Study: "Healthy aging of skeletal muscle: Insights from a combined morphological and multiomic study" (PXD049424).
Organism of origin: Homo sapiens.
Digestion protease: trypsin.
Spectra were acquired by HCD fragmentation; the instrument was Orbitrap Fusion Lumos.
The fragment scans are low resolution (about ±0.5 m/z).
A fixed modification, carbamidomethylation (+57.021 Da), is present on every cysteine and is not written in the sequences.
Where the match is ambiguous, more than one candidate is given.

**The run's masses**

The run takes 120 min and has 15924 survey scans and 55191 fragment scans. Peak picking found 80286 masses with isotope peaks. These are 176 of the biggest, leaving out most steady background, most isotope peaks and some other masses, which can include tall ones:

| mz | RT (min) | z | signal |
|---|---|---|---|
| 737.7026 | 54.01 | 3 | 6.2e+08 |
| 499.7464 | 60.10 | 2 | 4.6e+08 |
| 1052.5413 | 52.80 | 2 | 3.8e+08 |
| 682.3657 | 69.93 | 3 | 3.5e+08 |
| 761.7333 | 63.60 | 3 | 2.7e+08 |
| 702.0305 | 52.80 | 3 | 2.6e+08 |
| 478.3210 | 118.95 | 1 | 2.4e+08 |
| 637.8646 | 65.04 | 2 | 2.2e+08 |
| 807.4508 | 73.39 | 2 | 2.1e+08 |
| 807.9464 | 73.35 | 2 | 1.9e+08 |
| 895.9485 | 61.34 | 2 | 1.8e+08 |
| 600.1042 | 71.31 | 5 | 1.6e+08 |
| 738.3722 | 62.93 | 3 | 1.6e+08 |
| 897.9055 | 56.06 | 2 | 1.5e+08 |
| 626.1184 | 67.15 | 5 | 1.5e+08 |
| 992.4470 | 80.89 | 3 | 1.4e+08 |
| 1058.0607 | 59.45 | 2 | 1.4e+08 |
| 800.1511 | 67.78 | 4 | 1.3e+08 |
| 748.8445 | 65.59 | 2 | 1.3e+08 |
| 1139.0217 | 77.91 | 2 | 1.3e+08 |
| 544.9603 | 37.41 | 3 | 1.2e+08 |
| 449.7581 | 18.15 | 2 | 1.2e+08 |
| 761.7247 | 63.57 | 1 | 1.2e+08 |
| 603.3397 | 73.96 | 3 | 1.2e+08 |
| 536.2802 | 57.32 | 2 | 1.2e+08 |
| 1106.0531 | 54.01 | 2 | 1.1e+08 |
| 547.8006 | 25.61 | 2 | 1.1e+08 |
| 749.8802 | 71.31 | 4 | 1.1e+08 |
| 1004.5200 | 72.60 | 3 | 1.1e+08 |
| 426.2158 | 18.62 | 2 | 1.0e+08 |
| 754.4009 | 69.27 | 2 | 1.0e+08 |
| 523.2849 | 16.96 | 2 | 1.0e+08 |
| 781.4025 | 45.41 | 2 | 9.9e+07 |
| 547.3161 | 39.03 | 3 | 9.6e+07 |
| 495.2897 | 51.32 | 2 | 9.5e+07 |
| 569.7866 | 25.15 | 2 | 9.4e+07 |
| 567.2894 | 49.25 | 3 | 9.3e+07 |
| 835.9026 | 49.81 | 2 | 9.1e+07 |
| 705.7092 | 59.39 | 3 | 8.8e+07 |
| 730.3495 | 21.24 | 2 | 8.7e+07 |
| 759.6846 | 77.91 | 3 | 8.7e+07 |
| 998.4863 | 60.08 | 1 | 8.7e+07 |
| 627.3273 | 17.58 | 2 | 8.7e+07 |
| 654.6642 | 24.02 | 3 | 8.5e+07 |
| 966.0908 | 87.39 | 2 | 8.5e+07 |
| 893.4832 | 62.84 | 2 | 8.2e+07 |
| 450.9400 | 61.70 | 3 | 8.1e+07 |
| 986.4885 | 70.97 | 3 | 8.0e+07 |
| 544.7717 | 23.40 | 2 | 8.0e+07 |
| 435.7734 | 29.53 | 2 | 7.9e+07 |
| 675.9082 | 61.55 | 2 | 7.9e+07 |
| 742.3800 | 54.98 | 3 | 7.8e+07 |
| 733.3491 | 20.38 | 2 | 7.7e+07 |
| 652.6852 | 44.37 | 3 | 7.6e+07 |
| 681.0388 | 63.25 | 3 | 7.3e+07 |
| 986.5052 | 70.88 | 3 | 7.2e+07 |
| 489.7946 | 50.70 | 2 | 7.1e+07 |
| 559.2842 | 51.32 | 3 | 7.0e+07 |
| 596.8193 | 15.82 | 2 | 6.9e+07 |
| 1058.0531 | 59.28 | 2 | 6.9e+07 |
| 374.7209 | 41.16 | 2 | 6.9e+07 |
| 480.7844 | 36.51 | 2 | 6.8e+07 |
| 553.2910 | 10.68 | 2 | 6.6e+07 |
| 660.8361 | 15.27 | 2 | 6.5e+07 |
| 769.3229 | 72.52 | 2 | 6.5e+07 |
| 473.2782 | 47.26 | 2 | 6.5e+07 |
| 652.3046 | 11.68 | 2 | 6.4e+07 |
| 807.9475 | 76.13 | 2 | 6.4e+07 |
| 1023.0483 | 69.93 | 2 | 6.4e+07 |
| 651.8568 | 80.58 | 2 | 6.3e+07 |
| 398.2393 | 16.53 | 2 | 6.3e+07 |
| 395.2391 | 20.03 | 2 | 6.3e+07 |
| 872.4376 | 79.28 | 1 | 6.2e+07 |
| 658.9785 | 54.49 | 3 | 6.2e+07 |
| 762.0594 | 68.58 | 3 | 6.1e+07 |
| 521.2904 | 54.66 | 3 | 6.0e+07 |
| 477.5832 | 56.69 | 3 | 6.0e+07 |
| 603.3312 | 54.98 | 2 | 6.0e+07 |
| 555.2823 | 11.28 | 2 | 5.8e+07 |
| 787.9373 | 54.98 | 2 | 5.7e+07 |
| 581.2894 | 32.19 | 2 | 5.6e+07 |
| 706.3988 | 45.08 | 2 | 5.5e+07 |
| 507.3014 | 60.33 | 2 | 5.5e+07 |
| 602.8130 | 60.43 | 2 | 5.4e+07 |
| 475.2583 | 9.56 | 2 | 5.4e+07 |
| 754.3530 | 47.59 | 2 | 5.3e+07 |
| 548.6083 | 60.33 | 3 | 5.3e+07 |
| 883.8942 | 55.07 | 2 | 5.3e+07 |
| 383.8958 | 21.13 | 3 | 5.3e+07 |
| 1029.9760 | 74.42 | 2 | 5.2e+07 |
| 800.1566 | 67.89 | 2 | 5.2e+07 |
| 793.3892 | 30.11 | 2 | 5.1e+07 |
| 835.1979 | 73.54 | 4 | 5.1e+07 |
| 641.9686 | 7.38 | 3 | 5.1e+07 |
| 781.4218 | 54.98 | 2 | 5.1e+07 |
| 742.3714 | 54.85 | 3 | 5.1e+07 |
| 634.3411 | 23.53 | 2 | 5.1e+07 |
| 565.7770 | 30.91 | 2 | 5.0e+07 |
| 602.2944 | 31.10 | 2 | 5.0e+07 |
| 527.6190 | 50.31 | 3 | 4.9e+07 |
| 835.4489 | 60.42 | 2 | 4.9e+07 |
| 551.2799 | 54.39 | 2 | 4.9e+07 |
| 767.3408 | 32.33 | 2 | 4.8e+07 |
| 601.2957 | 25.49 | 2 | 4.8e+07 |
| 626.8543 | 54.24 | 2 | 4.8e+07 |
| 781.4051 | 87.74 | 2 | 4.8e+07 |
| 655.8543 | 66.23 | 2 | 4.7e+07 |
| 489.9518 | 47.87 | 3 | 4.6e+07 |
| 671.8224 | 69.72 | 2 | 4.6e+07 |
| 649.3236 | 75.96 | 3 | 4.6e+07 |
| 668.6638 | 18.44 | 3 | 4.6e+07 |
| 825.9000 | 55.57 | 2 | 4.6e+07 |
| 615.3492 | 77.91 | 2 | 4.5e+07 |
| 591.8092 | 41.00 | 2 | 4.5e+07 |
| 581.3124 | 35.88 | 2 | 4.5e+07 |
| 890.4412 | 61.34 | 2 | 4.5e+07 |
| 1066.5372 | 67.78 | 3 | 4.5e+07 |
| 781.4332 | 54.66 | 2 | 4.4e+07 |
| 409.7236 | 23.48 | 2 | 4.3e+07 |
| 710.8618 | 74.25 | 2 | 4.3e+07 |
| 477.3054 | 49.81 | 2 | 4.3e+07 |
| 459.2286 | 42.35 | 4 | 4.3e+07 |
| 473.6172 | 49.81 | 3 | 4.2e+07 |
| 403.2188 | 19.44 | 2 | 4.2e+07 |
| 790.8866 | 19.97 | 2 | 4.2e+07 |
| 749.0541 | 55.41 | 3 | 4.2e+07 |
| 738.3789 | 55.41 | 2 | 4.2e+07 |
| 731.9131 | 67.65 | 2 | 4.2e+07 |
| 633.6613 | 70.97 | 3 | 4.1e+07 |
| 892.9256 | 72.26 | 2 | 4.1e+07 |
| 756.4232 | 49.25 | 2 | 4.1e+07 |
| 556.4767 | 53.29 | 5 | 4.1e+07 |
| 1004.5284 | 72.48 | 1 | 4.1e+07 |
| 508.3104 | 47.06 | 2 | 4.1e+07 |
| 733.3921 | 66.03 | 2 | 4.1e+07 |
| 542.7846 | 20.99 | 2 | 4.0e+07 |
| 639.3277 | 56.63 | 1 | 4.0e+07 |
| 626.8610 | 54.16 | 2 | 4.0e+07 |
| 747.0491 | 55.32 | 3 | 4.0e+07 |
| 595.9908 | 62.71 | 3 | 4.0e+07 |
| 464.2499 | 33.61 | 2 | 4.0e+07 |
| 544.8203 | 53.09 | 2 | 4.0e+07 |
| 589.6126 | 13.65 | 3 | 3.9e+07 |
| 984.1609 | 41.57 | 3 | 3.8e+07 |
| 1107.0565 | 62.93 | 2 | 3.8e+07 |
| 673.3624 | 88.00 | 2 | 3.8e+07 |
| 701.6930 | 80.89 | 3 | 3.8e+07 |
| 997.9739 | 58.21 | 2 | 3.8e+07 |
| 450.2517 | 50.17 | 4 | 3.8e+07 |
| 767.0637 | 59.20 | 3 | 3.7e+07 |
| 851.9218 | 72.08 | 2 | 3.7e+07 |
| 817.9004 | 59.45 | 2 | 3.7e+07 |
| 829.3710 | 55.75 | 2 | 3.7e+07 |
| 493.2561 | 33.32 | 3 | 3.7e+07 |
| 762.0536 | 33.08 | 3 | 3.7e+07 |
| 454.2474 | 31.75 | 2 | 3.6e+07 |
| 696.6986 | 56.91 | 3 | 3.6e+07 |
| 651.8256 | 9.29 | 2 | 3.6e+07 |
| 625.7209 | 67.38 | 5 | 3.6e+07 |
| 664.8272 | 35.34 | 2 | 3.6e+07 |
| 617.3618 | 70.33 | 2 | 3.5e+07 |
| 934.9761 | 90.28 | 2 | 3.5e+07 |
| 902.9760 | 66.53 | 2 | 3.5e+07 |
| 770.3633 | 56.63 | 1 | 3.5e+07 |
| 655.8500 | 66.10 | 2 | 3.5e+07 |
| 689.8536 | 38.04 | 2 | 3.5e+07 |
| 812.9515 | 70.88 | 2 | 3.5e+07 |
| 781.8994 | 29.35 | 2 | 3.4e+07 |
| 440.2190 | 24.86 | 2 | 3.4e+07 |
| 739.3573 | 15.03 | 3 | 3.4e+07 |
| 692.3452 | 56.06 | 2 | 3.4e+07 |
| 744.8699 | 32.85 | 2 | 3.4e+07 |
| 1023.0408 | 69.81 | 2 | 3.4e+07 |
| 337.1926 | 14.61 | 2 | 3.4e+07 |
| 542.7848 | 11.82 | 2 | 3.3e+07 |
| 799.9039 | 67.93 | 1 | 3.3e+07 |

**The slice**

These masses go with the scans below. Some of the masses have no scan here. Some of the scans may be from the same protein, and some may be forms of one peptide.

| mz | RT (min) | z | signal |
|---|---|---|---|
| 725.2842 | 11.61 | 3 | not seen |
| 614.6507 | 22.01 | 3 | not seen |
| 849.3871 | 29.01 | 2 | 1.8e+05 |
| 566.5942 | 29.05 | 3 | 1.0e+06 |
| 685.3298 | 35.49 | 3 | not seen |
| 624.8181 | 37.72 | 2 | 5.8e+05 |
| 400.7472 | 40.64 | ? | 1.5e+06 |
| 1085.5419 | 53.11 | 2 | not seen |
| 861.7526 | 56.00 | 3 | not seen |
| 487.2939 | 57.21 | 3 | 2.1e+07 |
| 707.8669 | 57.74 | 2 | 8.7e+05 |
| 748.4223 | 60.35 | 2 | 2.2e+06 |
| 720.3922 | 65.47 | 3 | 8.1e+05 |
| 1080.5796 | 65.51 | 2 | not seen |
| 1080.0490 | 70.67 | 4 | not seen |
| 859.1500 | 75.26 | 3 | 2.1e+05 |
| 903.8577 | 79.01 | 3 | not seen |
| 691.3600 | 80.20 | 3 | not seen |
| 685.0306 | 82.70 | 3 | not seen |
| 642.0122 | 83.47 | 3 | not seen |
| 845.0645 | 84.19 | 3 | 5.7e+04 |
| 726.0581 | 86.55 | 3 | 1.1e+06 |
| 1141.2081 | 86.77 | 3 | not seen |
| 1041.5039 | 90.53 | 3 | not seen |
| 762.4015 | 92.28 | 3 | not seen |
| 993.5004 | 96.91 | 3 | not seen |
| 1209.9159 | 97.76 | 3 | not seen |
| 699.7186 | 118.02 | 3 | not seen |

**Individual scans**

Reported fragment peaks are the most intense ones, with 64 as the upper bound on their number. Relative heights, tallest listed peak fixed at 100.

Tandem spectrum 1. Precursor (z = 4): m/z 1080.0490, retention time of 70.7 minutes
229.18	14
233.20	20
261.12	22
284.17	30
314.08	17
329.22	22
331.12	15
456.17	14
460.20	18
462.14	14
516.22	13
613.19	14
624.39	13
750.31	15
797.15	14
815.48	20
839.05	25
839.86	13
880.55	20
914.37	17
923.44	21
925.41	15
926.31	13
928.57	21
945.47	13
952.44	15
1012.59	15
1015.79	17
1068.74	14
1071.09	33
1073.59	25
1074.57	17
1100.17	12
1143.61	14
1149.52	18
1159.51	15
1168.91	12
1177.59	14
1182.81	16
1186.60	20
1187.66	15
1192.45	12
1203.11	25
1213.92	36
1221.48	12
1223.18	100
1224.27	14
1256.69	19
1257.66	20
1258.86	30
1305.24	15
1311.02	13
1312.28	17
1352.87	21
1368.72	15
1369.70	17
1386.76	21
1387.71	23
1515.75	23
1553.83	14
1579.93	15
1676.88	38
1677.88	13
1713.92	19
Putative peptide: no confident match

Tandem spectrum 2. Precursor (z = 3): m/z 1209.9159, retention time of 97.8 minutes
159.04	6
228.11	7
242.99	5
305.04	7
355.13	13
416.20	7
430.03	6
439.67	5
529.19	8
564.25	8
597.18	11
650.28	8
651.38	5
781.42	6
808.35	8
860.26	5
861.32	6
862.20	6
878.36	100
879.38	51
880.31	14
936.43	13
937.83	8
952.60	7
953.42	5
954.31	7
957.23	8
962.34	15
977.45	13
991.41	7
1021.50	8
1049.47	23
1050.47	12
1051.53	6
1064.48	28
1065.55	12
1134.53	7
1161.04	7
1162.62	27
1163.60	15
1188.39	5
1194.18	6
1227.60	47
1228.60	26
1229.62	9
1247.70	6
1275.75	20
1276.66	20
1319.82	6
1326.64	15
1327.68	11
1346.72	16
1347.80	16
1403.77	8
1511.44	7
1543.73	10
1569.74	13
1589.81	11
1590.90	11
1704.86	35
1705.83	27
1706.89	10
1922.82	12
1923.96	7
Putative peptide: YREDLMAGIIIAGWDPQEGGQVYSVPMGGMMVR with an M+1 precursor
Chance of being right: 85%
Source protein: Proteasome subunit beta type-6 (PSMB6, P28072)
Matched peaks: 650.28 y6 | 781.42 y7 +M | 878.36 y8 +P | 439.67 y8(2+) | 977.45 y9 +V | 1064.48 y10 +S | 1227.60 y11 +Y | 1326.64 y12 +V | 1922.82 y18 | 962.34 y18(2+) | 564.25 b4 | 808.35 b6 +LM | 936.43 b8 +AG | 1049.47 b9 +I | 1162.62 b10 +I | 1275.75 b11 +I | 1346.72 b12 +A | 1403.77 b13 +G | 1704.86 b15 +WD | 1134.53 a10 | 1247.70 a11 | 1589.81 b14 or y30(2+) | 159.04 Imm-W | 1050.47 b9 iso1 | 1065.55 y10 iso1 | 1163.60 b10 iso1 | 1228.60 y11 iso1 | 1276.66 b11 iso1 | 1327.68 y12 iso1 | 1347.80 b12 iso1 | 1705.83 b15 iso1 | 1923.96 y18 iso1

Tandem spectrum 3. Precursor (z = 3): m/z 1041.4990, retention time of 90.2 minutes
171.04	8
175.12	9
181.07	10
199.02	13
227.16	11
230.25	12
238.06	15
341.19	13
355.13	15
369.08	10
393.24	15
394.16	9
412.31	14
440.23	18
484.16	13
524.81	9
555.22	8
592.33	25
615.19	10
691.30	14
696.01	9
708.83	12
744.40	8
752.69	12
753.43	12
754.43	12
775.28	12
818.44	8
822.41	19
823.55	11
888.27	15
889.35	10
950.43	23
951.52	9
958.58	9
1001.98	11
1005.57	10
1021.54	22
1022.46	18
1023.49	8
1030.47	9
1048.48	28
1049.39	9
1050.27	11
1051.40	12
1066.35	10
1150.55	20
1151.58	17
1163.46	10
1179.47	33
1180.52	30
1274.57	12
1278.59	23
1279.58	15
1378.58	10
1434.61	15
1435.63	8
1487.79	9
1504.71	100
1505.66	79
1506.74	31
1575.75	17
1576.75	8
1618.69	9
Putative peptide: LPGFTETAACMPTGLAPEQEAQMVQAAFR
Chance of being right: 99%
Source protein: Carnosine synthase 1 (CARNS1, A5YM72)
Matched peaks: 175.12 y1 +R | 393.24 y3 +AF | 592.33 y5 +QA | 691.30 y6 +V | 822.41 y7 +M | 950.43 y8 +Q | 1021.54 y9 +A | 1150.55 y10 +E | 1278.59 y11 +Q | 1504.71 y13 +PE | 1575.75 y14 +A | 1048.48 b10 | 1179.47 b11 +M | 1434.61 b14 +PTG | 1618.69 b16 +LA | 1051.40 b20(2+) | 1030.47 b10-H2O | 708.83 b14-H2O(2+) | 823.55 y7 iso1 | 951.52 y8 iso1 | 1022.46 y9 iso1 | 1049.39 b10 iso1 | 1151.58 y10 iso1 | 1180.52 b11 iso1 | 1279.58 y11 iso1 | 1435.63 b14 iso1 | 1505.66 y13 iso1 | 1576.75 y14 iso1

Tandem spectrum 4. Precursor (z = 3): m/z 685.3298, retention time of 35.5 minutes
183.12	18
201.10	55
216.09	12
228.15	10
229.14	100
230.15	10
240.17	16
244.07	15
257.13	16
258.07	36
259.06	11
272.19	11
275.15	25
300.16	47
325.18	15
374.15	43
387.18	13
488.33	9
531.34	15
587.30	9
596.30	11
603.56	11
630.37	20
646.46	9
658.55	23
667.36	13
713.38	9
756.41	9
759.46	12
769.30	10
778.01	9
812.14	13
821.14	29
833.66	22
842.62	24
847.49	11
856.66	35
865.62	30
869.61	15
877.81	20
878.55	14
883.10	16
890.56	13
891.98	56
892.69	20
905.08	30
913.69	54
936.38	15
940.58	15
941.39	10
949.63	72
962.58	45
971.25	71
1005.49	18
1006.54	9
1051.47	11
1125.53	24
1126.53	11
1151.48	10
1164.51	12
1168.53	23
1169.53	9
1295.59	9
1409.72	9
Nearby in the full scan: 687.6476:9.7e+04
Putative peptide: IDAAEEEKYDMEVR(cit)VQK
Chance of being right: 90%
Source protein: Troponin I, fast skeletal muscle (TNNI2, P48788)
Matched peaks: 275.15 y2 +QK | 374.15 y3 +V | 531.34 y4 +R(cit) | 630.37 y5 +V | 759.46 y6 +E | 1005.49 y8 +DM | 1168.53 y9 +Y | 778.01 y12(2+) +EEK | 842.62 y13(2+) +E | 877.81 y14(2+) +A | 913.69 y15(2+) +A | 971.25 y16(2+) +D | 229.14 b2 +ID | 300.16 b3 +A | 1164.51 b10 | 1295.59 b11 +M | 257.13 y2-H2O | 1151.48 y9-NH3 | 201.10 a2 | 272.19 a3 | 890.56 y7 or b15(2+) | 1006.54 y8 iso1 | 1169.53 y9 iso1

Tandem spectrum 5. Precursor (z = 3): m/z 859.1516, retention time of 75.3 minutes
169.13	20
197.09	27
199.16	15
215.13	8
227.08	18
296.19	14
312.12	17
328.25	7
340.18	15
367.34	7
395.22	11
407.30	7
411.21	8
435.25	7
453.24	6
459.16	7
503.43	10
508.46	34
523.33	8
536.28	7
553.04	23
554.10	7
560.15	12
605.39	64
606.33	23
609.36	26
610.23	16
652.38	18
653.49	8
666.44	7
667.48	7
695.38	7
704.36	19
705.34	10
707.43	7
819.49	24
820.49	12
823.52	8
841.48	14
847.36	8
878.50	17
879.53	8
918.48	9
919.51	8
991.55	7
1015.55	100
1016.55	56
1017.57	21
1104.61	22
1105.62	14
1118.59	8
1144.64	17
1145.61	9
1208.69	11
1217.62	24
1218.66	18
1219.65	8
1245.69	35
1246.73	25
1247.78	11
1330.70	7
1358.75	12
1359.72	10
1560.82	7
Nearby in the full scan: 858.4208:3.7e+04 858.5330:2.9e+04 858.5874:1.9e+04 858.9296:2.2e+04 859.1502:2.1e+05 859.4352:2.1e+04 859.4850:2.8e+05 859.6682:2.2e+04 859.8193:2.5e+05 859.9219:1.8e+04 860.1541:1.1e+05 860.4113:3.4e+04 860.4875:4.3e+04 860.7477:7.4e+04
Putative peptide: VPVVKEPEPEIITEPVDVPTFLK
Chance of being right: 99%
Source protein: Ankyrin repeat domain-containing protein 1 (ANKRD1, Q15327)
Matched peaks: 407.30 y3 +FLK | 605.39 y5 +PT | 704.36 y6 +V | 819.49 y7 +D | 918.48 y8 +V | 1015.55 y9 +P | 1144.64 y10 +E | 1245.69 y11 +T | 1358.75 y12 +I | 197.09 b2 +VP | 296.19 b3 +V | 395.22 b4 +V | 523.33 b5 +K | 652.38 b6 +E | 878.50 b8 +PE | 1104.61 b10 +PE | 553.04 b10(2+) | 1217.62 b11 +I | 609.36 b11(2+) | 1330.70 b12 +I | 1560.82 b14 +TE | 707.43 b13-H2O(2+) | 169.13 a2 | 367.34 a4 | 508.46 y4 or y9(2+) | 606.33 y5 iso1 | 653.49 b6 iso1 | 705.34 y6 iso1 | 820.49 y7 iso1 | 879.53 b8 iso1 | 1016.55 y9 iso1 | 1105.62 b10 iso1 | 1145.61 y10 iso1 | 1218.66 b11 iso1 | 1246.73 y11 iso1 | 1359.72 y12 iso1

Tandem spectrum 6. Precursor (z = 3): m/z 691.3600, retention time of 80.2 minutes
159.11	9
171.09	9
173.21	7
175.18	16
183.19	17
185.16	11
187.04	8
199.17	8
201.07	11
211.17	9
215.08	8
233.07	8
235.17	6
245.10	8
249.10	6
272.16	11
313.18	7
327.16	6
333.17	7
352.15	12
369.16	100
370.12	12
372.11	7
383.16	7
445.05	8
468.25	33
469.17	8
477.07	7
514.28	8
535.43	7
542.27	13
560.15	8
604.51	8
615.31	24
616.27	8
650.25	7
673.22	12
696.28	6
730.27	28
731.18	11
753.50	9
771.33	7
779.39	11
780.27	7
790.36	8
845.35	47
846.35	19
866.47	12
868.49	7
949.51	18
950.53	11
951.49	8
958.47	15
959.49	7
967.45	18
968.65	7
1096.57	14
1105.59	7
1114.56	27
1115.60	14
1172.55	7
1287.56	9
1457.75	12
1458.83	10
Putative peptide: AVSFHPGGLTFLDDFVPPR
Chance of being right: 99%
Source protein: Carnosine synthase 1 (CARNS1, A5YM72)
Matched peaks: 175.18 y1 +R | 272.16 y2 +P | 369.16 y3 +P | 185.16 y3(2+) | 468.25 y4 +V | 615.31 y5 +F | 730.27 y6 +D | 845.35 y7 +D | 958.47 y8 +L | 1105.59 y9 +F | 171.09 b2 +AV | 542.27 b5 +SFH | 696.28 b7 +PG | 866.47 b9 +GL | 967.45 b10 +T | 1114.56 b11 +F | 1457.75 b14 +LDD | 949.51 b18(2+) | 352.15 y3-NH3 | 1096.57 b11-H2O | 514.28 a5 | 370.12 y3 iso1 | 469.17 y4 iso1 | 616.27 y5 iso1 | 731.18 y6 iso1 | 846.35 y7 iso1 | 959.49 y8 iso1 | 1115.60 b11 iso1 | 1458.83 b14 iso1

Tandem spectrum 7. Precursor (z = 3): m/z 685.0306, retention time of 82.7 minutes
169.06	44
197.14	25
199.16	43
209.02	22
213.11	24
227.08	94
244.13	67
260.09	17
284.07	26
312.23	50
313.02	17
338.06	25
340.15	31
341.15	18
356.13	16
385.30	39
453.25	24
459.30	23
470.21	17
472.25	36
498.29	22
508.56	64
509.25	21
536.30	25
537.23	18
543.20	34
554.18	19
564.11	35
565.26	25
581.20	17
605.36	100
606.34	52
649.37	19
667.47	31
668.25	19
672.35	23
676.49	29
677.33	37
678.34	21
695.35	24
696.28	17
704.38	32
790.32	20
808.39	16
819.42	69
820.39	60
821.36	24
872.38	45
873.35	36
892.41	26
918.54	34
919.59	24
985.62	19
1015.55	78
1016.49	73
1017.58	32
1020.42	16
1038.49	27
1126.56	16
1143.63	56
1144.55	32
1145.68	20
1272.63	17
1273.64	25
Compared with scan 5, the neutral mass is about 522.36 Da lighter. The peaks in common include that scan's y5, y6, y7, y8 and y9. Moved by the same mass: that scan's b8 to 356.13 (b3 here), b11 to 695.35 (b6 here), b12 to 808.39 (b7 here), b14 to 1038.49 (b9 here).
Putative peptide: EPEPEIITEPVDVPTFLK
Chance of being right: 99%
Source protein: Ankyrin repeat domain-containing protein 1 (ANKRD1, Q15327)
Matched peaks: 260.09 y2 +LK | 605.36 y5 +PTF | 704.38 y6 +V | 819.42 y7 +D | 918.54 y8 +V | 1015.55 y9 +P | 508.56 y9(2+) | 227.08 b2 +EP | 356.13 b3 +E | 453.25 b4 +P | 695.35 b6 +EI | 808.39 b7 +I | 1038.49 b9 +TE | 1126.56 y10-H2O | 209.02 b2-H2O | 338.06 b3-H2O | 677.33 b6-H2O | 790.32 b7-H2O | 1020.42 b9-H2O | 199.16 a2 | 554.18 a5 | 606.34 y5 iso1 | 678.34 b6-H2O iso1 | 919.59 y8 iso1

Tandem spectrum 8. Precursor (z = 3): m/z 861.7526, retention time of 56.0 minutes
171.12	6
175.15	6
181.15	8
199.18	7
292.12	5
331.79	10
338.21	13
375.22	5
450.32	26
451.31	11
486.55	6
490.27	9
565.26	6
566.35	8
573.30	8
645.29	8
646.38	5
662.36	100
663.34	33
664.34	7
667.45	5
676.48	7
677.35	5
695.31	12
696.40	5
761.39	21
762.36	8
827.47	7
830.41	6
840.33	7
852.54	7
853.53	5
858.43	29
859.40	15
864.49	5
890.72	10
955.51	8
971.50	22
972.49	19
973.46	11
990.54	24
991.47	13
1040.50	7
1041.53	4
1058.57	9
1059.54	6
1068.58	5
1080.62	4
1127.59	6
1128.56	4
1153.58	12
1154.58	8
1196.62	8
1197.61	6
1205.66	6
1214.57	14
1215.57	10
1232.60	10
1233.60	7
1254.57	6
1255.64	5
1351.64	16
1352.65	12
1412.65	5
Putative peptide: LSHIDEYISSSPTYQTVPDFQR
Chance of being right: 99%
Source protein: AMP deaminase 1 (AMPD1, P23109)
Matched peaks: 175.15 y1 +R | 450.32 y3 +FQ | 565.26 y4 +D | 662.36 y5 +P | 331.79 y5(2+) | 761.39 y6 +V | 990.54 y8 +QT | 1153.58 y9 +Y | 1254.57 y10 +T | 1351.64 y11 +P | 676.48 y11(2+) | 338.21 b3 +LSH | 566.35 b5 +ID | 695.31 b6 +E | 858.43 b7 +Y | 971.50 b8 +I | 1058.57 b9 +S | 573.30 b10(2+) +S | 1232.60 b11 +S | 645.29 y5-NH3 | 840.33 b7-H2O | 1040.50 b9-H2O | 1127.59 b10-H2O | 1214.57 b11-H2O | 1412.65 b13-H2O | 852.54 b15-H2O(2+) | 830.41 a7 | 663.34 y5 iso1 | 696.40 b6 iso1 | 762.36 y6 iso1 | 859.40 b7 iso1 | 991.47 y8 iso1 | 1041.53 b9-H2O iso1 | 1059.54 b9 iso1 | 1128.56 b10-H2O iso1 | 1154.58 y9 iso1 | 1215.57 b11-H2O iso1 | 1233.60 b11 iso1 | 1255.64 y10 iso1 | 1352.65 y11 iso1

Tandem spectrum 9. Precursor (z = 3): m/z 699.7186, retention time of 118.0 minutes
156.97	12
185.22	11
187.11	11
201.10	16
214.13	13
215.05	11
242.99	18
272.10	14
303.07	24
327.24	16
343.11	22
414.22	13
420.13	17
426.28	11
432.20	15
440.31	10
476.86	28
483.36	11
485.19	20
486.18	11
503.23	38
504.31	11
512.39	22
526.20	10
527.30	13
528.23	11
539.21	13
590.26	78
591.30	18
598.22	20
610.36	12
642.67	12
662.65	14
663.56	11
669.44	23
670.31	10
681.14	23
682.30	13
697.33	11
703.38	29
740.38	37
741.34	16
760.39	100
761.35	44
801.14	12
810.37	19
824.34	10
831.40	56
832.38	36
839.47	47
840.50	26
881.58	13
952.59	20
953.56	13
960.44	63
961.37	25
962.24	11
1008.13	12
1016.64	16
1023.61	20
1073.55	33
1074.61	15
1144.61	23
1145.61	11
Putative peptide: AAAEAALAAVLALEAGLSAEQR with an M+1 precursor
Chance of being right: 90%
Source protein: Carnosine synthase 1 (CARNS1, A5YM72)
Matched peaks: 303.07 y2 +QR | 432.20 y3 +E | 503.23 y4 +A | 590.26 y5 +S | 703.38 y6 +L | 760.39 y7 +G | 831.40 y8 +A | 960.44 y9 +E | 1073.55 y10 +L | 1144.61 y11 +A | 214.13 b3 +AAA | 343.11 b4 +E | 414.22 b5 +A | 485.19 b6 +A | 598.22 b7 +L | 740.38 b9 +AA | 839.47 b10 +V | 476.86 b11(2+) +L | 1023.61 b12 +A | 512.39 b12(2+) | 697.33 b16(2+) | 952.59 b11 or b21-H2O(2+) | 504.31 y4 iso1 | 591.30 y5 iso1 | 741.34 b9 iso1 | 761.35 y7 iso1 | 832.38 y8 iso1 | 840.50 b10 iso1 | 961.37 y9 iso1 | 1074.61 y10 iso1 | 1145.61 y11 iso1

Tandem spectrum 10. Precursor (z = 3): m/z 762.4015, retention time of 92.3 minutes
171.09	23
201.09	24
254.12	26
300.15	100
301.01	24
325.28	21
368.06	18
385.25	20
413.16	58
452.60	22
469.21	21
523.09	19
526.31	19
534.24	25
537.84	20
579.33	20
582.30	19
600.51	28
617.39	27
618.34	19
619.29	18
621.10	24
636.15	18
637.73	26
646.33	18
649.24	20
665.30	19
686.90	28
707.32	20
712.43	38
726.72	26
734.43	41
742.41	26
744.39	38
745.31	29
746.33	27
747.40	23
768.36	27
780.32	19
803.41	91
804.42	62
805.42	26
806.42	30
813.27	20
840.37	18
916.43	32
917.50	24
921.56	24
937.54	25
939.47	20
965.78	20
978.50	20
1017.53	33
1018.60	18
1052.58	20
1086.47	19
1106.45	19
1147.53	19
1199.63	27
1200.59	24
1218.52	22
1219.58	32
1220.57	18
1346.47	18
Putative peptide: AVEILADIIQ(deam)NSTLGEAEIER
Chance of being right: 50%
Close rivals: AVEILADIIQN(deam)STLGEAEIER (prob. 25%)
Source protein: Mitochondrial-processing peptidase subunit beta (PMPCB, O75439), if the peptide is right
Matched peaks for the first candidate: 617.39 y5 | 746.33 y6 +E | 803.41 y7 +G | 916.43 y8 +L | 1017.53 y9 +T | 1218.52 y11 +NS | 171.09 b2 +AV | 300.15 b3 +E | 413.16 b4 +I | 526.31 b5 +L | 712.43 b7 +AD | 534.24 b10(2+) +IIQ(deam) | 579.33 b6-H2O | 582.30 b11-H2O(2+) | 385.25 a4 | 1018.60 y9 iso1

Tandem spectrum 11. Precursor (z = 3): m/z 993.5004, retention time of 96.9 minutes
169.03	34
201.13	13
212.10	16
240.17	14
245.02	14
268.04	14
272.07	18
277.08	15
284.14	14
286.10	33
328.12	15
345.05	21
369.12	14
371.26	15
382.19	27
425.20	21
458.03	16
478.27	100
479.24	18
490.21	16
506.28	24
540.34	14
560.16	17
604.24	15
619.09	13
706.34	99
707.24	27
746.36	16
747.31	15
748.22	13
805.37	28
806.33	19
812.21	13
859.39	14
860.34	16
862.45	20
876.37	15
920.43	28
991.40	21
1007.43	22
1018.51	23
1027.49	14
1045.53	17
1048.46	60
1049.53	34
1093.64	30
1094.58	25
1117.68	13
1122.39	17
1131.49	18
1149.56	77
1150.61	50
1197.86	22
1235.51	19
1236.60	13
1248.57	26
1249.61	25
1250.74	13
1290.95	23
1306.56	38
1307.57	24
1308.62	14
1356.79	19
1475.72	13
Putative peptide: IMEGPAFNFLDAPAVR(cit)VTGADVPMPYAK
Chance of being right: 99%
Source protein: Pyruvate dehydrogenase E1 component subunit beta, mitochondrial (PDHB, P11177)
Matched peaks: 478.27 y4 | 706.34 y6 +PM | 805.37 y7 +V | 920.43 y8 +D | 991.40 y9 +A | 1048.46 y10 +G | 1149.56 y11 +T | 1248.57 y12 +V | 245.02 b2 +IM | 746.36 b7 | 860.34 b8 +N | 1007.43 b9 +F | 1235.51 b11 +LD | 1306.56 b12 +A | 201.13 y2-NH3 | 1131.49 y11-H2O | 479.24 y4 iso1 | 707.24 y6 iso1 | 806.33 y7 iso1 | 1049.53 y10 iso1 | 1150.61 y11 iso1 | 1236.60 b11 iso1 | 1249.61 y12 iso1 | 1307.57 b12 iso1

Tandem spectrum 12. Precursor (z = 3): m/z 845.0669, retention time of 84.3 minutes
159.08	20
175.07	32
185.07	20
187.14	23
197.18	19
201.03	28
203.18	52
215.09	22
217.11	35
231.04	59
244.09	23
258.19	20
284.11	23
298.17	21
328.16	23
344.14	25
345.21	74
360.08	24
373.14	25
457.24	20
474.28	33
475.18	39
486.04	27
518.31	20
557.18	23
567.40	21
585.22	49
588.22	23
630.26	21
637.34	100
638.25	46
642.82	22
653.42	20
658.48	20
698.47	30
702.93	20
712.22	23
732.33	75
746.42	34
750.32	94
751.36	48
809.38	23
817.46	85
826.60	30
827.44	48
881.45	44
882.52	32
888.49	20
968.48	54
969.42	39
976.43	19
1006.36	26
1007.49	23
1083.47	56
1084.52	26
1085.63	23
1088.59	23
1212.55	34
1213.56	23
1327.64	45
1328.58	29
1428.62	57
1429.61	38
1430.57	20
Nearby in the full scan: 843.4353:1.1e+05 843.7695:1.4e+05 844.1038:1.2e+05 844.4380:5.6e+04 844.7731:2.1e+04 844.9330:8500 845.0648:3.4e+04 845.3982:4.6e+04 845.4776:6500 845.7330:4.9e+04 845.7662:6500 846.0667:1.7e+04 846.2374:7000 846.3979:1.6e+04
Putative peptide: MVIWGANAYVTDEDSMIYEGIR
Chance of being right: 99%
Source protein: Serine hydrolase BPHL (BPHL, Q86WA6)
Matched peaks: 175.07 y1 +R | 345.21 y3 +GI | 474.28 y4 +E | 637.34 y5 +Y | 750.32 y6 +I | 881.45 y7 +M | 968.48 y8 +S | 1083.47 y9 +D | 1212.55 y10 +E | 1327.64 y11 +D | 1428.62 y12 +T | 231.04 b2 +MV | 344.14 b3 +I | 1006.36 b9 | 328.16 y3-NH3 | 457.24 y4-NH3 | 1088.59 b10-NH3 | 203.18 a2 | 159.08 Imm-W | 638.25 y5 iso1 | 751.36 y6 iso1 | 882.52 y7 iso1 | 969.42 y8 iso1 | 1084.52 y9 iso1 | 1213.56 y10 iso1 | 1328.58 y11 iso1 | 1429.61 y12 iso1

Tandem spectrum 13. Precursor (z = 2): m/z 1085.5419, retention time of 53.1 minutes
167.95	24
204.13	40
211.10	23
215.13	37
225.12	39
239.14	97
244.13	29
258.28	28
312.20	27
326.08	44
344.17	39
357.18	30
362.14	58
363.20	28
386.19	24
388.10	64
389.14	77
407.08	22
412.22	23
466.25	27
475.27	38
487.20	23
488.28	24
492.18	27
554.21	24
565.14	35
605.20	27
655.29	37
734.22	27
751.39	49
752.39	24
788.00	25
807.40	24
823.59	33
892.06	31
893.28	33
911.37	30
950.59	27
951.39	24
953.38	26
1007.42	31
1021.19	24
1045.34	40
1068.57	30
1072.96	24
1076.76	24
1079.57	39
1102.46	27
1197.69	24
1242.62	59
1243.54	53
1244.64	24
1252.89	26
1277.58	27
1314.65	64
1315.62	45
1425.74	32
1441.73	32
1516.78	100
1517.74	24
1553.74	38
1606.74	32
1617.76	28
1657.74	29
Putative peptide: GIVDQSQ(deam)QAYQEAFEISKK
Chance of being right: 50%
Close rivals: GIVDQSQQAYQ(deam)EAFEISKK (prob. 15%); GIVDQSQQ(deam)AYQEAFEISKK (prob. 10%)
Source protein: 14-3-3 protein zeta/delta (YWHAZ, P63104), if the peptide is right
Matched peaks for the first candidate: 362.14 y3 +SKK | 475.27 y4 +I | 751.39 y6 +FE | 1079.57 y9 +QEA | 1242.62 y10 +Y | 1441.73 y12 +QA | 1657.74 y14 +SQ(deam) | 893.28 y15(2+) +Q | 344.17 y3-H2O | 911.37 b9-NH3 | 357.18 a4 | 1076.76 precursor-H2O(2+) | 752.39 y6 iso1 | 1243.54 y10 iso1

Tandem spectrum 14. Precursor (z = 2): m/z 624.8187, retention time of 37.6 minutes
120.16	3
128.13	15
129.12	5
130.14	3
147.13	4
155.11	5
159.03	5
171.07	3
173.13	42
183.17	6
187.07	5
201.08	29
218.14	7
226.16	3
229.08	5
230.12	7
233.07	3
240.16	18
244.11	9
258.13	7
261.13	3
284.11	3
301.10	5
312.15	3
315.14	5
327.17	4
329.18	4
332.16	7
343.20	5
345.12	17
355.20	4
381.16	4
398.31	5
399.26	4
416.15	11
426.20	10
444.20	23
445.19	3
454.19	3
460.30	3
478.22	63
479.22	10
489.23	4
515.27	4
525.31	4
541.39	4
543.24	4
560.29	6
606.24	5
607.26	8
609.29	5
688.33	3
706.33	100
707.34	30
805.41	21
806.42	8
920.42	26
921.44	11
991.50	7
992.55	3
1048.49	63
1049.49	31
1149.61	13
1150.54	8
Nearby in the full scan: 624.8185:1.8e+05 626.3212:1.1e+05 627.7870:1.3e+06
Against scan 11, this peptide measures about 1729.86 Da lighter. Recurring here: that scan's y4, y6, y7, y8, y9, y10 and y11.
Putative peptide: VTGADVPMPYAK
Chance of being right: 99%
Source protein: Pyruvate dehydrogenase E1 component subunit beta, mitochondrial (PDHB, P11177)
Matched peaks: 147.13 y1 +K | 218.14 y2 +A | 381.16 y3 +Y | 478.22 y4 +P | 609.29 y5 +M | 706.33 y6 +P | 805.41 y7 +V | 920.42 y8 +D | 991.50 y9 +A | 1048.49 y10 +G | 1149.61 y11 +T | 201.08 b2 +VT | 258.13 b3 +G | 329.18 b4 +A | 444.20 b5 +D | 543.24 b6 +V | 460.30 y4-H2O | 688.33 y6-H2O | 183.17 b2-H2O | 240.16 b3-H2O | 426.20 b5-H2O | 525.31 b6-H2O | 173.13 a2 | 230.12 a3 | 301.10 a4 | 416.15 a5 | 515.27 a6 | 445.19 b5 iso1 | 479.22 y4 iso1 | 707.34 y6 iso1 | 806.42 y7 iso1 | 921.44 y8 iso1 | 992.55 y9 iso1 | 1049.49 y10 iso1 | 1150.54 y11 iso1

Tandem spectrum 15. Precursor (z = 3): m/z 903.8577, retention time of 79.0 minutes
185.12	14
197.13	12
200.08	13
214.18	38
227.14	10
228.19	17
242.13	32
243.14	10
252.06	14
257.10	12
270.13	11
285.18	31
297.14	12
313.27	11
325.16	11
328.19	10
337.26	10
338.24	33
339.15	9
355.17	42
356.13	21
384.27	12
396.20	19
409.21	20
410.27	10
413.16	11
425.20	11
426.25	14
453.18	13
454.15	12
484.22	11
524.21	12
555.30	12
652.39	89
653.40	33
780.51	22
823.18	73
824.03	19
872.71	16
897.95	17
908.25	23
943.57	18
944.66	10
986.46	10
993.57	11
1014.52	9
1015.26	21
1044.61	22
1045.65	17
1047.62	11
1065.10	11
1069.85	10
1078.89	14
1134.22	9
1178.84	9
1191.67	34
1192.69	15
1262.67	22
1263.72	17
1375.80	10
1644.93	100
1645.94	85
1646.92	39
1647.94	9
Putative peptide: QLLAQQGGVAVPATLAFTYKPPGLLR
Chance of being right: 99%
Source protein: Carnosine synthase 1 (CARNS1, A5YM72)
Matched peaks: 555.30 y5 | 652.39 y6 +P | 780.51 y7 +K | 943.57 y8 +Y | 1044.61 y9 +T | 1191.67 y10 +F | 1262.67 y11 +A | 1375.80 y12 +L | 1644.93 y15 +PAT | 823.18 y15(2+) | 872.71 y16(2+) +V | 908.25 y17(2+) +A | 986.46 y19(2+) +GV | 1014.52 y20(2+) +G | 1078.89 y21(2+) +Q | 242.13 b2 +QL | 355.17 b3 +L | 426.25 b4 +A | 270.13 y2-H2O | 384.27 y3-NH3 | 337.26 b3-H2O | 338.24 b3-NH3 | 409.21 b4-NH3 | 1047.62 b11-H2O | 214.18 a2 | 897.95 precursor-H2O(3+) | 653.40 y6 iso1 | 944.66 y8 iso1 | 1045.65 y9 iso1 | 1192.69 y10 iso1 | 1263.72 y11 iso1 | 1645.94 y15 iso1

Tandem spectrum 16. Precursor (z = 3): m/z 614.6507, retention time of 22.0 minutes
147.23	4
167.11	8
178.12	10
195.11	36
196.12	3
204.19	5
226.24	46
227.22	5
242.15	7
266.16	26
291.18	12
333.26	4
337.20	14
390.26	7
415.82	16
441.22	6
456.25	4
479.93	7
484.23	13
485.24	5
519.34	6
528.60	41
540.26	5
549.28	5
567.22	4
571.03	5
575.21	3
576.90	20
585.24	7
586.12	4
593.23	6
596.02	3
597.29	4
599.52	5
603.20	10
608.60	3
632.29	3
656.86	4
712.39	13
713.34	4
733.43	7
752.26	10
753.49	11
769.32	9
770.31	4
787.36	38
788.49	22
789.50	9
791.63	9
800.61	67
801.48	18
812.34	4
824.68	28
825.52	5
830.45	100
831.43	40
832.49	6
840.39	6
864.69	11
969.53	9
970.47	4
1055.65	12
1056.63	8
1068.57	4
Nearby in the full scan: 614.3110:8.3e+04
Putative peptide: GHAAFTSDPKPTIEVSGK
Chance of being right: 99%
Source protein: Glutathione reductase, mitochondrial (GSR, P00390)
Matched peaks: 147.23 y1 +K | 204.19 y2 +G | 291.18 y3 +S | 390.26 y4 +V | 519.34 y5 +E | 632.29 y6 +I | 733.43 y7 +T | 830.45 y8 +P | 415.82 y8(2+) | 479.93 y9(2+) +K | 1055.65 y10 +P | 528.60 y10(2+) | 753.49 y14(2+) | 824.68 y16(2+) +AA | 195.11 b2 +GH | 266.16 b3 +A | 337.20 b4 +A | 484.23 b5 +F | 585.24 b6 +T | 787.36 b8 +SD | 576.90 y11-H2O(2+) | 178.12 b2-NH3 | 567.22 b6-H2O | 769.32 b8-H2O | 167.11 a2 | 456.25 a5 | 485.24 b5 iso1 | 770.31 b8-H2O iso1 | 788.49 b8 iso1 | 831.43 y8 iso1 | 1056.63 y10 iso1

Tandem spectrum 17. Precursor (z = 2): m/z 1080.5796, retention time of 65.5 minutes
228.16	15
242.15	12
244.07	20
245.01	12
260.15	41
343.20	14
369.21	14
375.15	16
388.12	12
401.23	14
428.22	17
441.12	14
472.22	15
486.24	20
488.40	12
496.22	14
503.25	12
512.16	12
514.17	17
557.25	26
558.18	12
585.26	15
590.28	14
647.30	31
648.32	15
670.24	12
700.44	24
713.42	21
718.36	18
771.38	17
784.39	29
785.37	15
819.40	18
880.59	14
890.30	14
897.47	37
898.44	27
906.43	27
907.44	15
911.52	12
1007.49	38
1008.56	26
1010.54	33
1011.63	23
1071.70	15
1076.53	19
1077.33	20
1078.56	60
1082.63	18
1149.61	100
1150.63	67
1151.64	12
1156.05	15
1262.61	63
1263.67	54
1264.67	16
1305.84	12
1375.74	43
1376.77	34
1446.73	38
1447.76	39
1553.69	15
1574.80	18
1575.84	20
Putative peptide: VKDELQALLAATSTAGSQDIK with an M+1 precursor
Chance of being right: 90%
Source protein: Alpha-1-syntrophin (SNTA1, Q13424)
Matched peaks: 260.15 y2 +IK | 375.15 y3 +D | 503.25 y4 +Q | 590.28 y5 +S | 647.30 y6 +G | 718.36 y7 +A | 819.40 y8 +T | 906.43 y9 +S | 1007.49 y10 +T | 1078.56 y11 +A | 1149.61 y12 +A | 1262.61 y13 +L | 1375.74 y14 +L | 1446.73 y15 +A | 1574.80 y16 +Q | 228.16 b2 +VK | 343.20 b3 +D | 472.22 b4 +E | 585.26 b5 +L | 713.42 b6 +Q | 784.39 b7 +A | 897.47 b8 +L | 1010.54 b9 +L | 242.15 y2-H2O | 486.24 y4-NH3 | 880.59 b8-NH3 | 557.25 a5 | 648.32 y6 iso1 | 785.37 b7 iso1 | 898.44 b8 iso1 | 907.44 y9 iso1 | 1008.56 y10 iso1 | 1011.63 b9 iso1 | 1150.63 y12 iso1 | 1263.67 y13 iso1 | 1376.77 y14 iso1 | 1447.76 y15 iso1 | 1575.84 y16 iso1

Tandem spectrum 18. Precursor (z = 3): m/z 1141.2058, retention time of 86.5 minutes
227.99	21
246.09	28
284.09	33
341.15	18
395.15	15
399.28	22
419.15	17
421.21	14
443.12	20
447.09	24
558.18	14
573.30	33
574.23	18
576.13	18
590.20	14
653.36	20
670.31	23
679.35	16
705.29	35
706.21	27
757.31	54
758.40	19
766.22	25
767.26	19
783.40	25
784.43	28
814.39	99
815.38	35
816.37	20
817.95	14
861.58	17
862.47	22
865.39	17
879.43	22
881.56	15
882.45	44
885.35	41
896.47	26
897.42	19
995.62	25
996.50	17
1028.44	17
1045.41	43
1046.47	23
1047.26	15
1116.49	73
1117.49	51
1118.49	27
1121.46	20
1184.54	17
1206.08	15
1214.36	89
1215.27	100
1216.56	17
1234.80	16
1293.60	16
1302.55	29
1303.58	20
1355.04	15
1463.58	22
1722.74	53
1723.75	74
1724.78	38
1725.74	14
Putative peptide: LNLLEEALVPGEYEEPYCSVACAGPSPTEAR
Chance of being right: 99%
Source protein: Carnosine synthase 1 (CARNS1, A5YM72)
Matched peaks: 246.09 y2 +AR | 573.30 y5 +PTE | 757.31 y7 +PS | 814.39 y8 +G | 885.35 y9 +A | 443.12 y9(2+) | 1045.41 y10 +C | 1116.49 y11 +A | 1302.55 y13 +SV | 1722.74 y16 +PYC | 1214.36 y22(2+) | 341.15 b3 +LNL | 783.40 b7 | 896.47 b8 +L | 995.62 b9 +V | 1028.44 y10-NH3 | 879.43 b8-NH3 | 758.40 y7 iso1 | 815.38 y8 iso1 | 996.50 b9 iso1 | 1046.47 y10 iso1 | 1117.49 y11 iso1 | 1303.58 y13 iso1

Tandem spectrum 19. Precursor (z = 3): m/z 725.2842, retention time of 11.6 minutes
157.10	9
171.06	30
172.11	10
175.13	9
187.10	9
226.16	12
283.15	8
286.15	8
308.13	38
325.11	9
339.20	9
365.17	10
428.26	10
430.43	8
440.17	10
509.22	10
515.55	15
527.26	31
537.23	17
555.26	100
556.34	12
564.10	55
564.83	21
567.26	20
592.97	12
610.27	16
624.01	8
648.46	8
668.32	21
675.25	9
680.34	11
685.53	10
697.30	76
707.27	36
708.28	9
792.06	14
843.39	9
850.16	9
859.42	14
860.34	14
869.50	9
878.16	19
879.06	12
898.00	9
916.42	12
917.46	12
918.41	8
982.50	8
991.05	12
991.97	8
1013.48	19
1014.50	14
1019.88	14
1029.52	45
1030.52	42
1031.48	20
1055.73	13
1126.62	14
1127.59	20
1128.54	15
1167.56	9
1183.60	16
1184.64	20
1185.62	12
Putative peptide: unknown

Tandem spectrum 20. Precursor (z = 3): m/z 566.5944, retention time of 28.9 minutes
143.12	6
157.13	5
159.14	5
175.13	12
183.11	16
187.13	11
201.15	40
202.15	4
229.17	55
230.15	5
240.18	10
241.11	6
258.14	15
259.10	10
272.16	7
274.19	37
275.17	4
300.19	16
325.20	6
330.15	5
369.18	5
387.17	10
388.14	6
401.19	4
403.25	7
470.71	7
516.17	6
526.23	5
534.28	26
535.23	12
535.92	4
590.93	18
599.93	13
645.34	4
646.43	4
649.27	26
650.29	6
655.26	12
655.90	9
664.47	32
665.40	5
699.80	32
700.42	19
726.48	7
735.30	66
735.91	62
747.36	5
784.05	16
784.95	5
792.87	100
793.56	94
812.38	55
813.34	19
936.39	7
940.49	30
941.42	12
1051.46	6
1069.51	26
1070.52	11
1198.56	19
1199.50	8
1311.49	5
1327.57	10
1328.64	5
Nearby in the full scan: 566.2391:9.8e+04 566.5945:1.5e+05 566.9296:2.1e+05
Relative to scan 4, the neutral mass is about 356.21 Da lighter. Shared peaks include scan 4's b2 and b3. Shifted by that mass: scan 4's y4 to 175.13 (y1 here), y5 to 274.19 (y2 here), y6 to 403.25 (y3 here), y8 to 649.27 (y5 here), y9 to 812.38 (y6 here).
Putative peptide: IDAAEEEKYDMEVR
Chance of being right: 99%
Source protein: Troponin I, fast skeletal muscle (TNNI2, P48788)
Matched peaks: 175.13 y1 +R | 274.19 y2 +V | 403.25 y3 +E | 534.28 y4 +M | 649.27 y5 +D | 325.20 y5(2+) | 812.38 y6 +Y | 940.49 y7 +K | 470.71 y7(2+) | 1069.51 y8 +E | 1198.56 y9 +E | 599.93 y9(2+) | 1327.57 y10 +E | 664.47 y10(2+) | 699.80 y11(2+) +A | 735.30 y12(2+) +A | 792.87 y13(2+) +D | 229.17 b2 +ID | 300.19 b3 +A | 157.13 y1-H2O | 1051.46 y8-H2O | 526.23 y8-H2O(2+) | 590.93 y9-H2O(2+) | 655.26 y10-H2O(2+) | 726.48 y12-H2O(2+) | 784.05 y13-H2O(2+) | 201.15 a2 | 272.16 a3 | 650.29 y5 iso1 | 813.34 y6 iso1 | 941.42 y7 iso1 | 1070.52 y8 iso1 | 1199.50 y9 iso1 | 1328.64 y10 iso1

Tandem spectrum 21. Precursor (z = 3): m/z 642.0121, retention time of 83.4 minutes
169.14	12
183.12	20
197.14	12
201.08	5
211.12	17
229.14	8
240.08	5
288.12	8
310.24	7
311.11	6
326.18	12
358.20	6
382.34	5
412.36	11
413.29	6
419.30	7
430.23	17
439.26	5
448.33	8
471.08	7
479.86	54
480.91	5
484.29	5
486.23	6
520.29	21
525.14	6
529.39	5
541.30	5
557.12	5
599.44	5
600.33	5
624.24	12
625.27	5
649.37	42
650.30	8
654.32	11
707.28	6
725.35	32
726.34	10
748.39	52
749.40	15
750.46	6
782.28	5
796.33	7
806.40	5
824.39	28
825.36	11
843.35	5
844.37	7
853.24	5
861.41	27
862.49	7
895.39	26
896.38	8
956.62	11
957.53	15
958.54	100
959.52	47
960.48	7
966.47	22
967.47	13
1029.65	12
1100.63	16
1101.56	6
Putative peptide: LGPAADEAVAAPLVETMLR
Chance of being right: 99%
Source protein: Carnosine synthase 1 (CARNS1, A5YM72)
Matched peaks: 288.12 y2 +LR | 419.30 y3 +M | 520.29 y4 +T | 649.37 y5 +E | 748.39 y6 +V | 861.41 y7 +L | 958.54 y8 +P | 479.86 y8(2+) | 1029.65 y9 +A | 1100.63 y10 +A | 525.14 b6 | 654.32 b7 +E | 725.35 b8 +A | 824.39 b9 +V | 895.39 b10 +A | 448.33 b10(2+) | 966.47 b11 +A | 707.28 b8-H2O | 806.40 b9-H2O | 439.26 b10-H2O(2+) | 240.08 a3 | 650.30 y5 iso1 | 726.34 b8 iso1 | 749.40 y6 iso1 | 825.36 b9 iso1 | 862.49 y7 iso1 | 896.38 b10 iso1 | 959.52 y8 iso1 | 967.47 b11 iso1 | 1101.56 y10 iso1

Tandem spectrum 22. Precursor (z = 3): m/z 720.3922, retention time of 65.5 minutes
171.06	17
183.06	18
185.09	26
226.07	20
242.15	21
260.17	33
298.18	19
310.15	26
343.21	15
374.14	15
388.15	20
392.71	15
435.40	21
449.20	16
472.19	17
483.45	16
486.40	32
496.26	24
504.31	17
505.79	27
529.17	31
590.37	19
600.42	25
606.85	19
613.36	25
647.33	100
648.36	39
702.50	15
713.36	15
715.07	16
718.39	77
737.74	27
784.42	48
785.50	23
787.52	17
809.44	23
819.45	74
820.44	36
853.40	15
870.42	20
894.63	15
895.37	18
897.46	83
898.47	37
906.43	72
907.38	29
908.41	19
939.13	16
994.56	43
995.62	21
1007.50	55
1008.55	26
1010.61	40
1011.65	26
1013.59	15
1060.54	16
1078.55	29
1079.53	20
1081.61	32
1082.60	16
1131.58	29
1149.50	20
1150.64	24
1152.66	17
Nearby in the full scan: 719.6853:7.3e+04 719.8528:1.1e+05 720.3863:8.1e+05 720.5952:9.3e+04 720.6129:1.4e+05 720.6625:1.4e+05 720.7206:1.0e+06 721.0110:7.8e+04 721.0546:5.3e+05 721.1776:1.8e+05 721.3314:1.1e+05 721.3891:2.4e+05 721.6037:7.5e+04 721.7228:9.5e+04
Putative peptide: VKDELQALLAATSTAGSQDIK
Chance of being right: 99%
Source protein: Alpha-1-syntrophin (SNTA1, Q13424)
Matched peaks: 260.17 y2 +IK | 590.37 y5 +SQD | 647.33 y6 +G | 718.39 y7 +A | 819.45 y8 +T | 906.43 y9 +S | 1007.50 y10 +T | 504.31 y10(2+) | 1078.55 y11 +A | 1149.50 y12 +A | 343.21 b3 +VKD | 472.19 b4 +E | 713.36 b6 +LQ | 784.42 b7 +A | 392.71 b7(2+) | 897.46 b8 +L | 449.20 b8(2+) | 1010.61 b9 +L | 505.79 b9(2+) | 1081.61 b10 +A | 1152.66 b11 +A | 242.15 y2-H2O | 1060.54 y11-H2O | 1131.58 y12-H2O | 648.36 y6 iso1 | 820.44 y8 iso1 | 898.47 b8 iso1 | 907.38 y9 iso1 | 1008.55 y10 iso1 | 1011.65 b9 iso1 | 1079.53 y11 iso1 | 1082.60 b10 iso1

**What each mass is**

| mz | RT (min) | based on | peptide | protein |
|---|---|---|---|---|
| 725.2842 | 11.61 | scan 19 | not assigned | - |
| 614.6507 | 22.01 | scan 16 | GHAAFTSDPKPTIEVSGK | GSR |
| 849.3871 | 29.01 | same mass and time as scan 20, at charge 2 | IDAAEEEKYDMEVR | TNNI2 |
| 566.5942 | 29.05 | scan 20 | IDAAEEEKYDMEVR | TNNI2 |
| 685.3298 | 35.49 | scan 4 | IDAAEEEKYDMEVR(cit)VQK | TNNI2 |
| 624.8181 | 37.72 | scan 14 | VTGADVPMPYAK | PDHB |
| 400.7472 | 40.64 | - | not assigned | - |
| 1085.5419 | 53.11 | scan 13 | GIVDQSQ(deam)QAYQEAFEISKK (uncertain) | YWHAZ, if the peptide is right |
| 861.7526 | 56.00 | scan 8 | LSHIDEYISSSPTYQTVPDFQR | AMPD1 |
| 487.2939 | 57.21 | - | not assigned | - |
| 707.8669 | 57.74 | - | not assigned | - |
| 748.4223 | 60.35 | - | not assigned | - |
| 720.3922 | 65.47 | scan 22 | VKDELQALLAATSTAGSQDIK | SNTA1 |
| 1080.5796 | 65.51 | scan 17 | VKDELQALLAATSTAGSQDIK with an M+1 precursor | SNTA1 |
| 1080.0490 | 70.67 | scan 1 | not assigned | - |
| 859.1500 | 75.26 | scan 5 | VPVVKEPEPEIITEPVDVPTFLK | ANKRD1 |
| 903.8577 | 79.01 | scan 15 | QLLAQQGGVAVPATLAFTYKPPGLLR | CARNS1 |
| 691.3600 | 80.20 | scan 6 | AVSFHPGGLTFLDDFVPPR | CARNS1 |
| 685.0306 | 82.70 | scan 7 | EPEPEIITEPVDVPTFLK | ANKRD1 |
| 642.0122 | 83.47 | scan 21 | LGPAADEAVAAPLVETMLR | CARNS1 |
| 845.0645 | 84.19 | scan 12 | MVIWGANAYVTDEDSMIYEGIR | BPHL |
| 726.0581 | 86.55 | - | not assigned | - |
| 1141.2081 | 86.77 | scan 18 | LNLLEEALVPGEYEEPYCSVACAGPSPTEAR | CARNS1 |
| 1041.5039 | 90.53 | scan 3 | LPGFTETAACMPTGLAPEQEAQMVQAAFR | CARNS1 |
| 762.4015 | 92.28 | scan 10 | AVEILADIIQ(deam)NSTLGEAEIER (uncertain) | PMPCB, if the peptide is right |
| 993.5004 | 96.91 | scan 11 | IMEGPAFNFLDAPAVR(cit)VTGADVPMPYAK | PDHB |
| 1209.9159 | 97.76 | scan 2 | YREDLMAGIIIAGWDPQEGGQVYSVPMGGMMVR with an M+1 precursor | PSMB6 |
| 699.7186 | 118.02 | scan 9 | AAAEAALAAVLALEAGLSAEQR with an M+1 precursor | CARNS1 |

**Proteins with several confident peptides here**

- Scans 3, 6, 9, 15, 18 and 21: 6 peptides of Carnosine synthase 1 (CARNS1, A5YM72). These scans cover residues 29-47, 95-120, 294-315, 366-384, 634-662 and 770-800 of its 827 residues.
- Scans 4 and 20: 2 peptides of Troponin I, fast skeletal muscle (TNNI2, P48788). These scans cover residues 72-88 of its 182 residues.
- Scans 5 and 7: 2 peptides of Ankyrin repeat domain-containing protein 1 (ANKRD1, Q15327). These scans cover residues 104-126 of its 319 residues.
- Scans 11 and 14: 2 peptides of Pyruvate dehydrogenase E1 component subunit beta, mitochondrial (PDHB, P11177). These scans cover residues 309-336 of its 359 residues.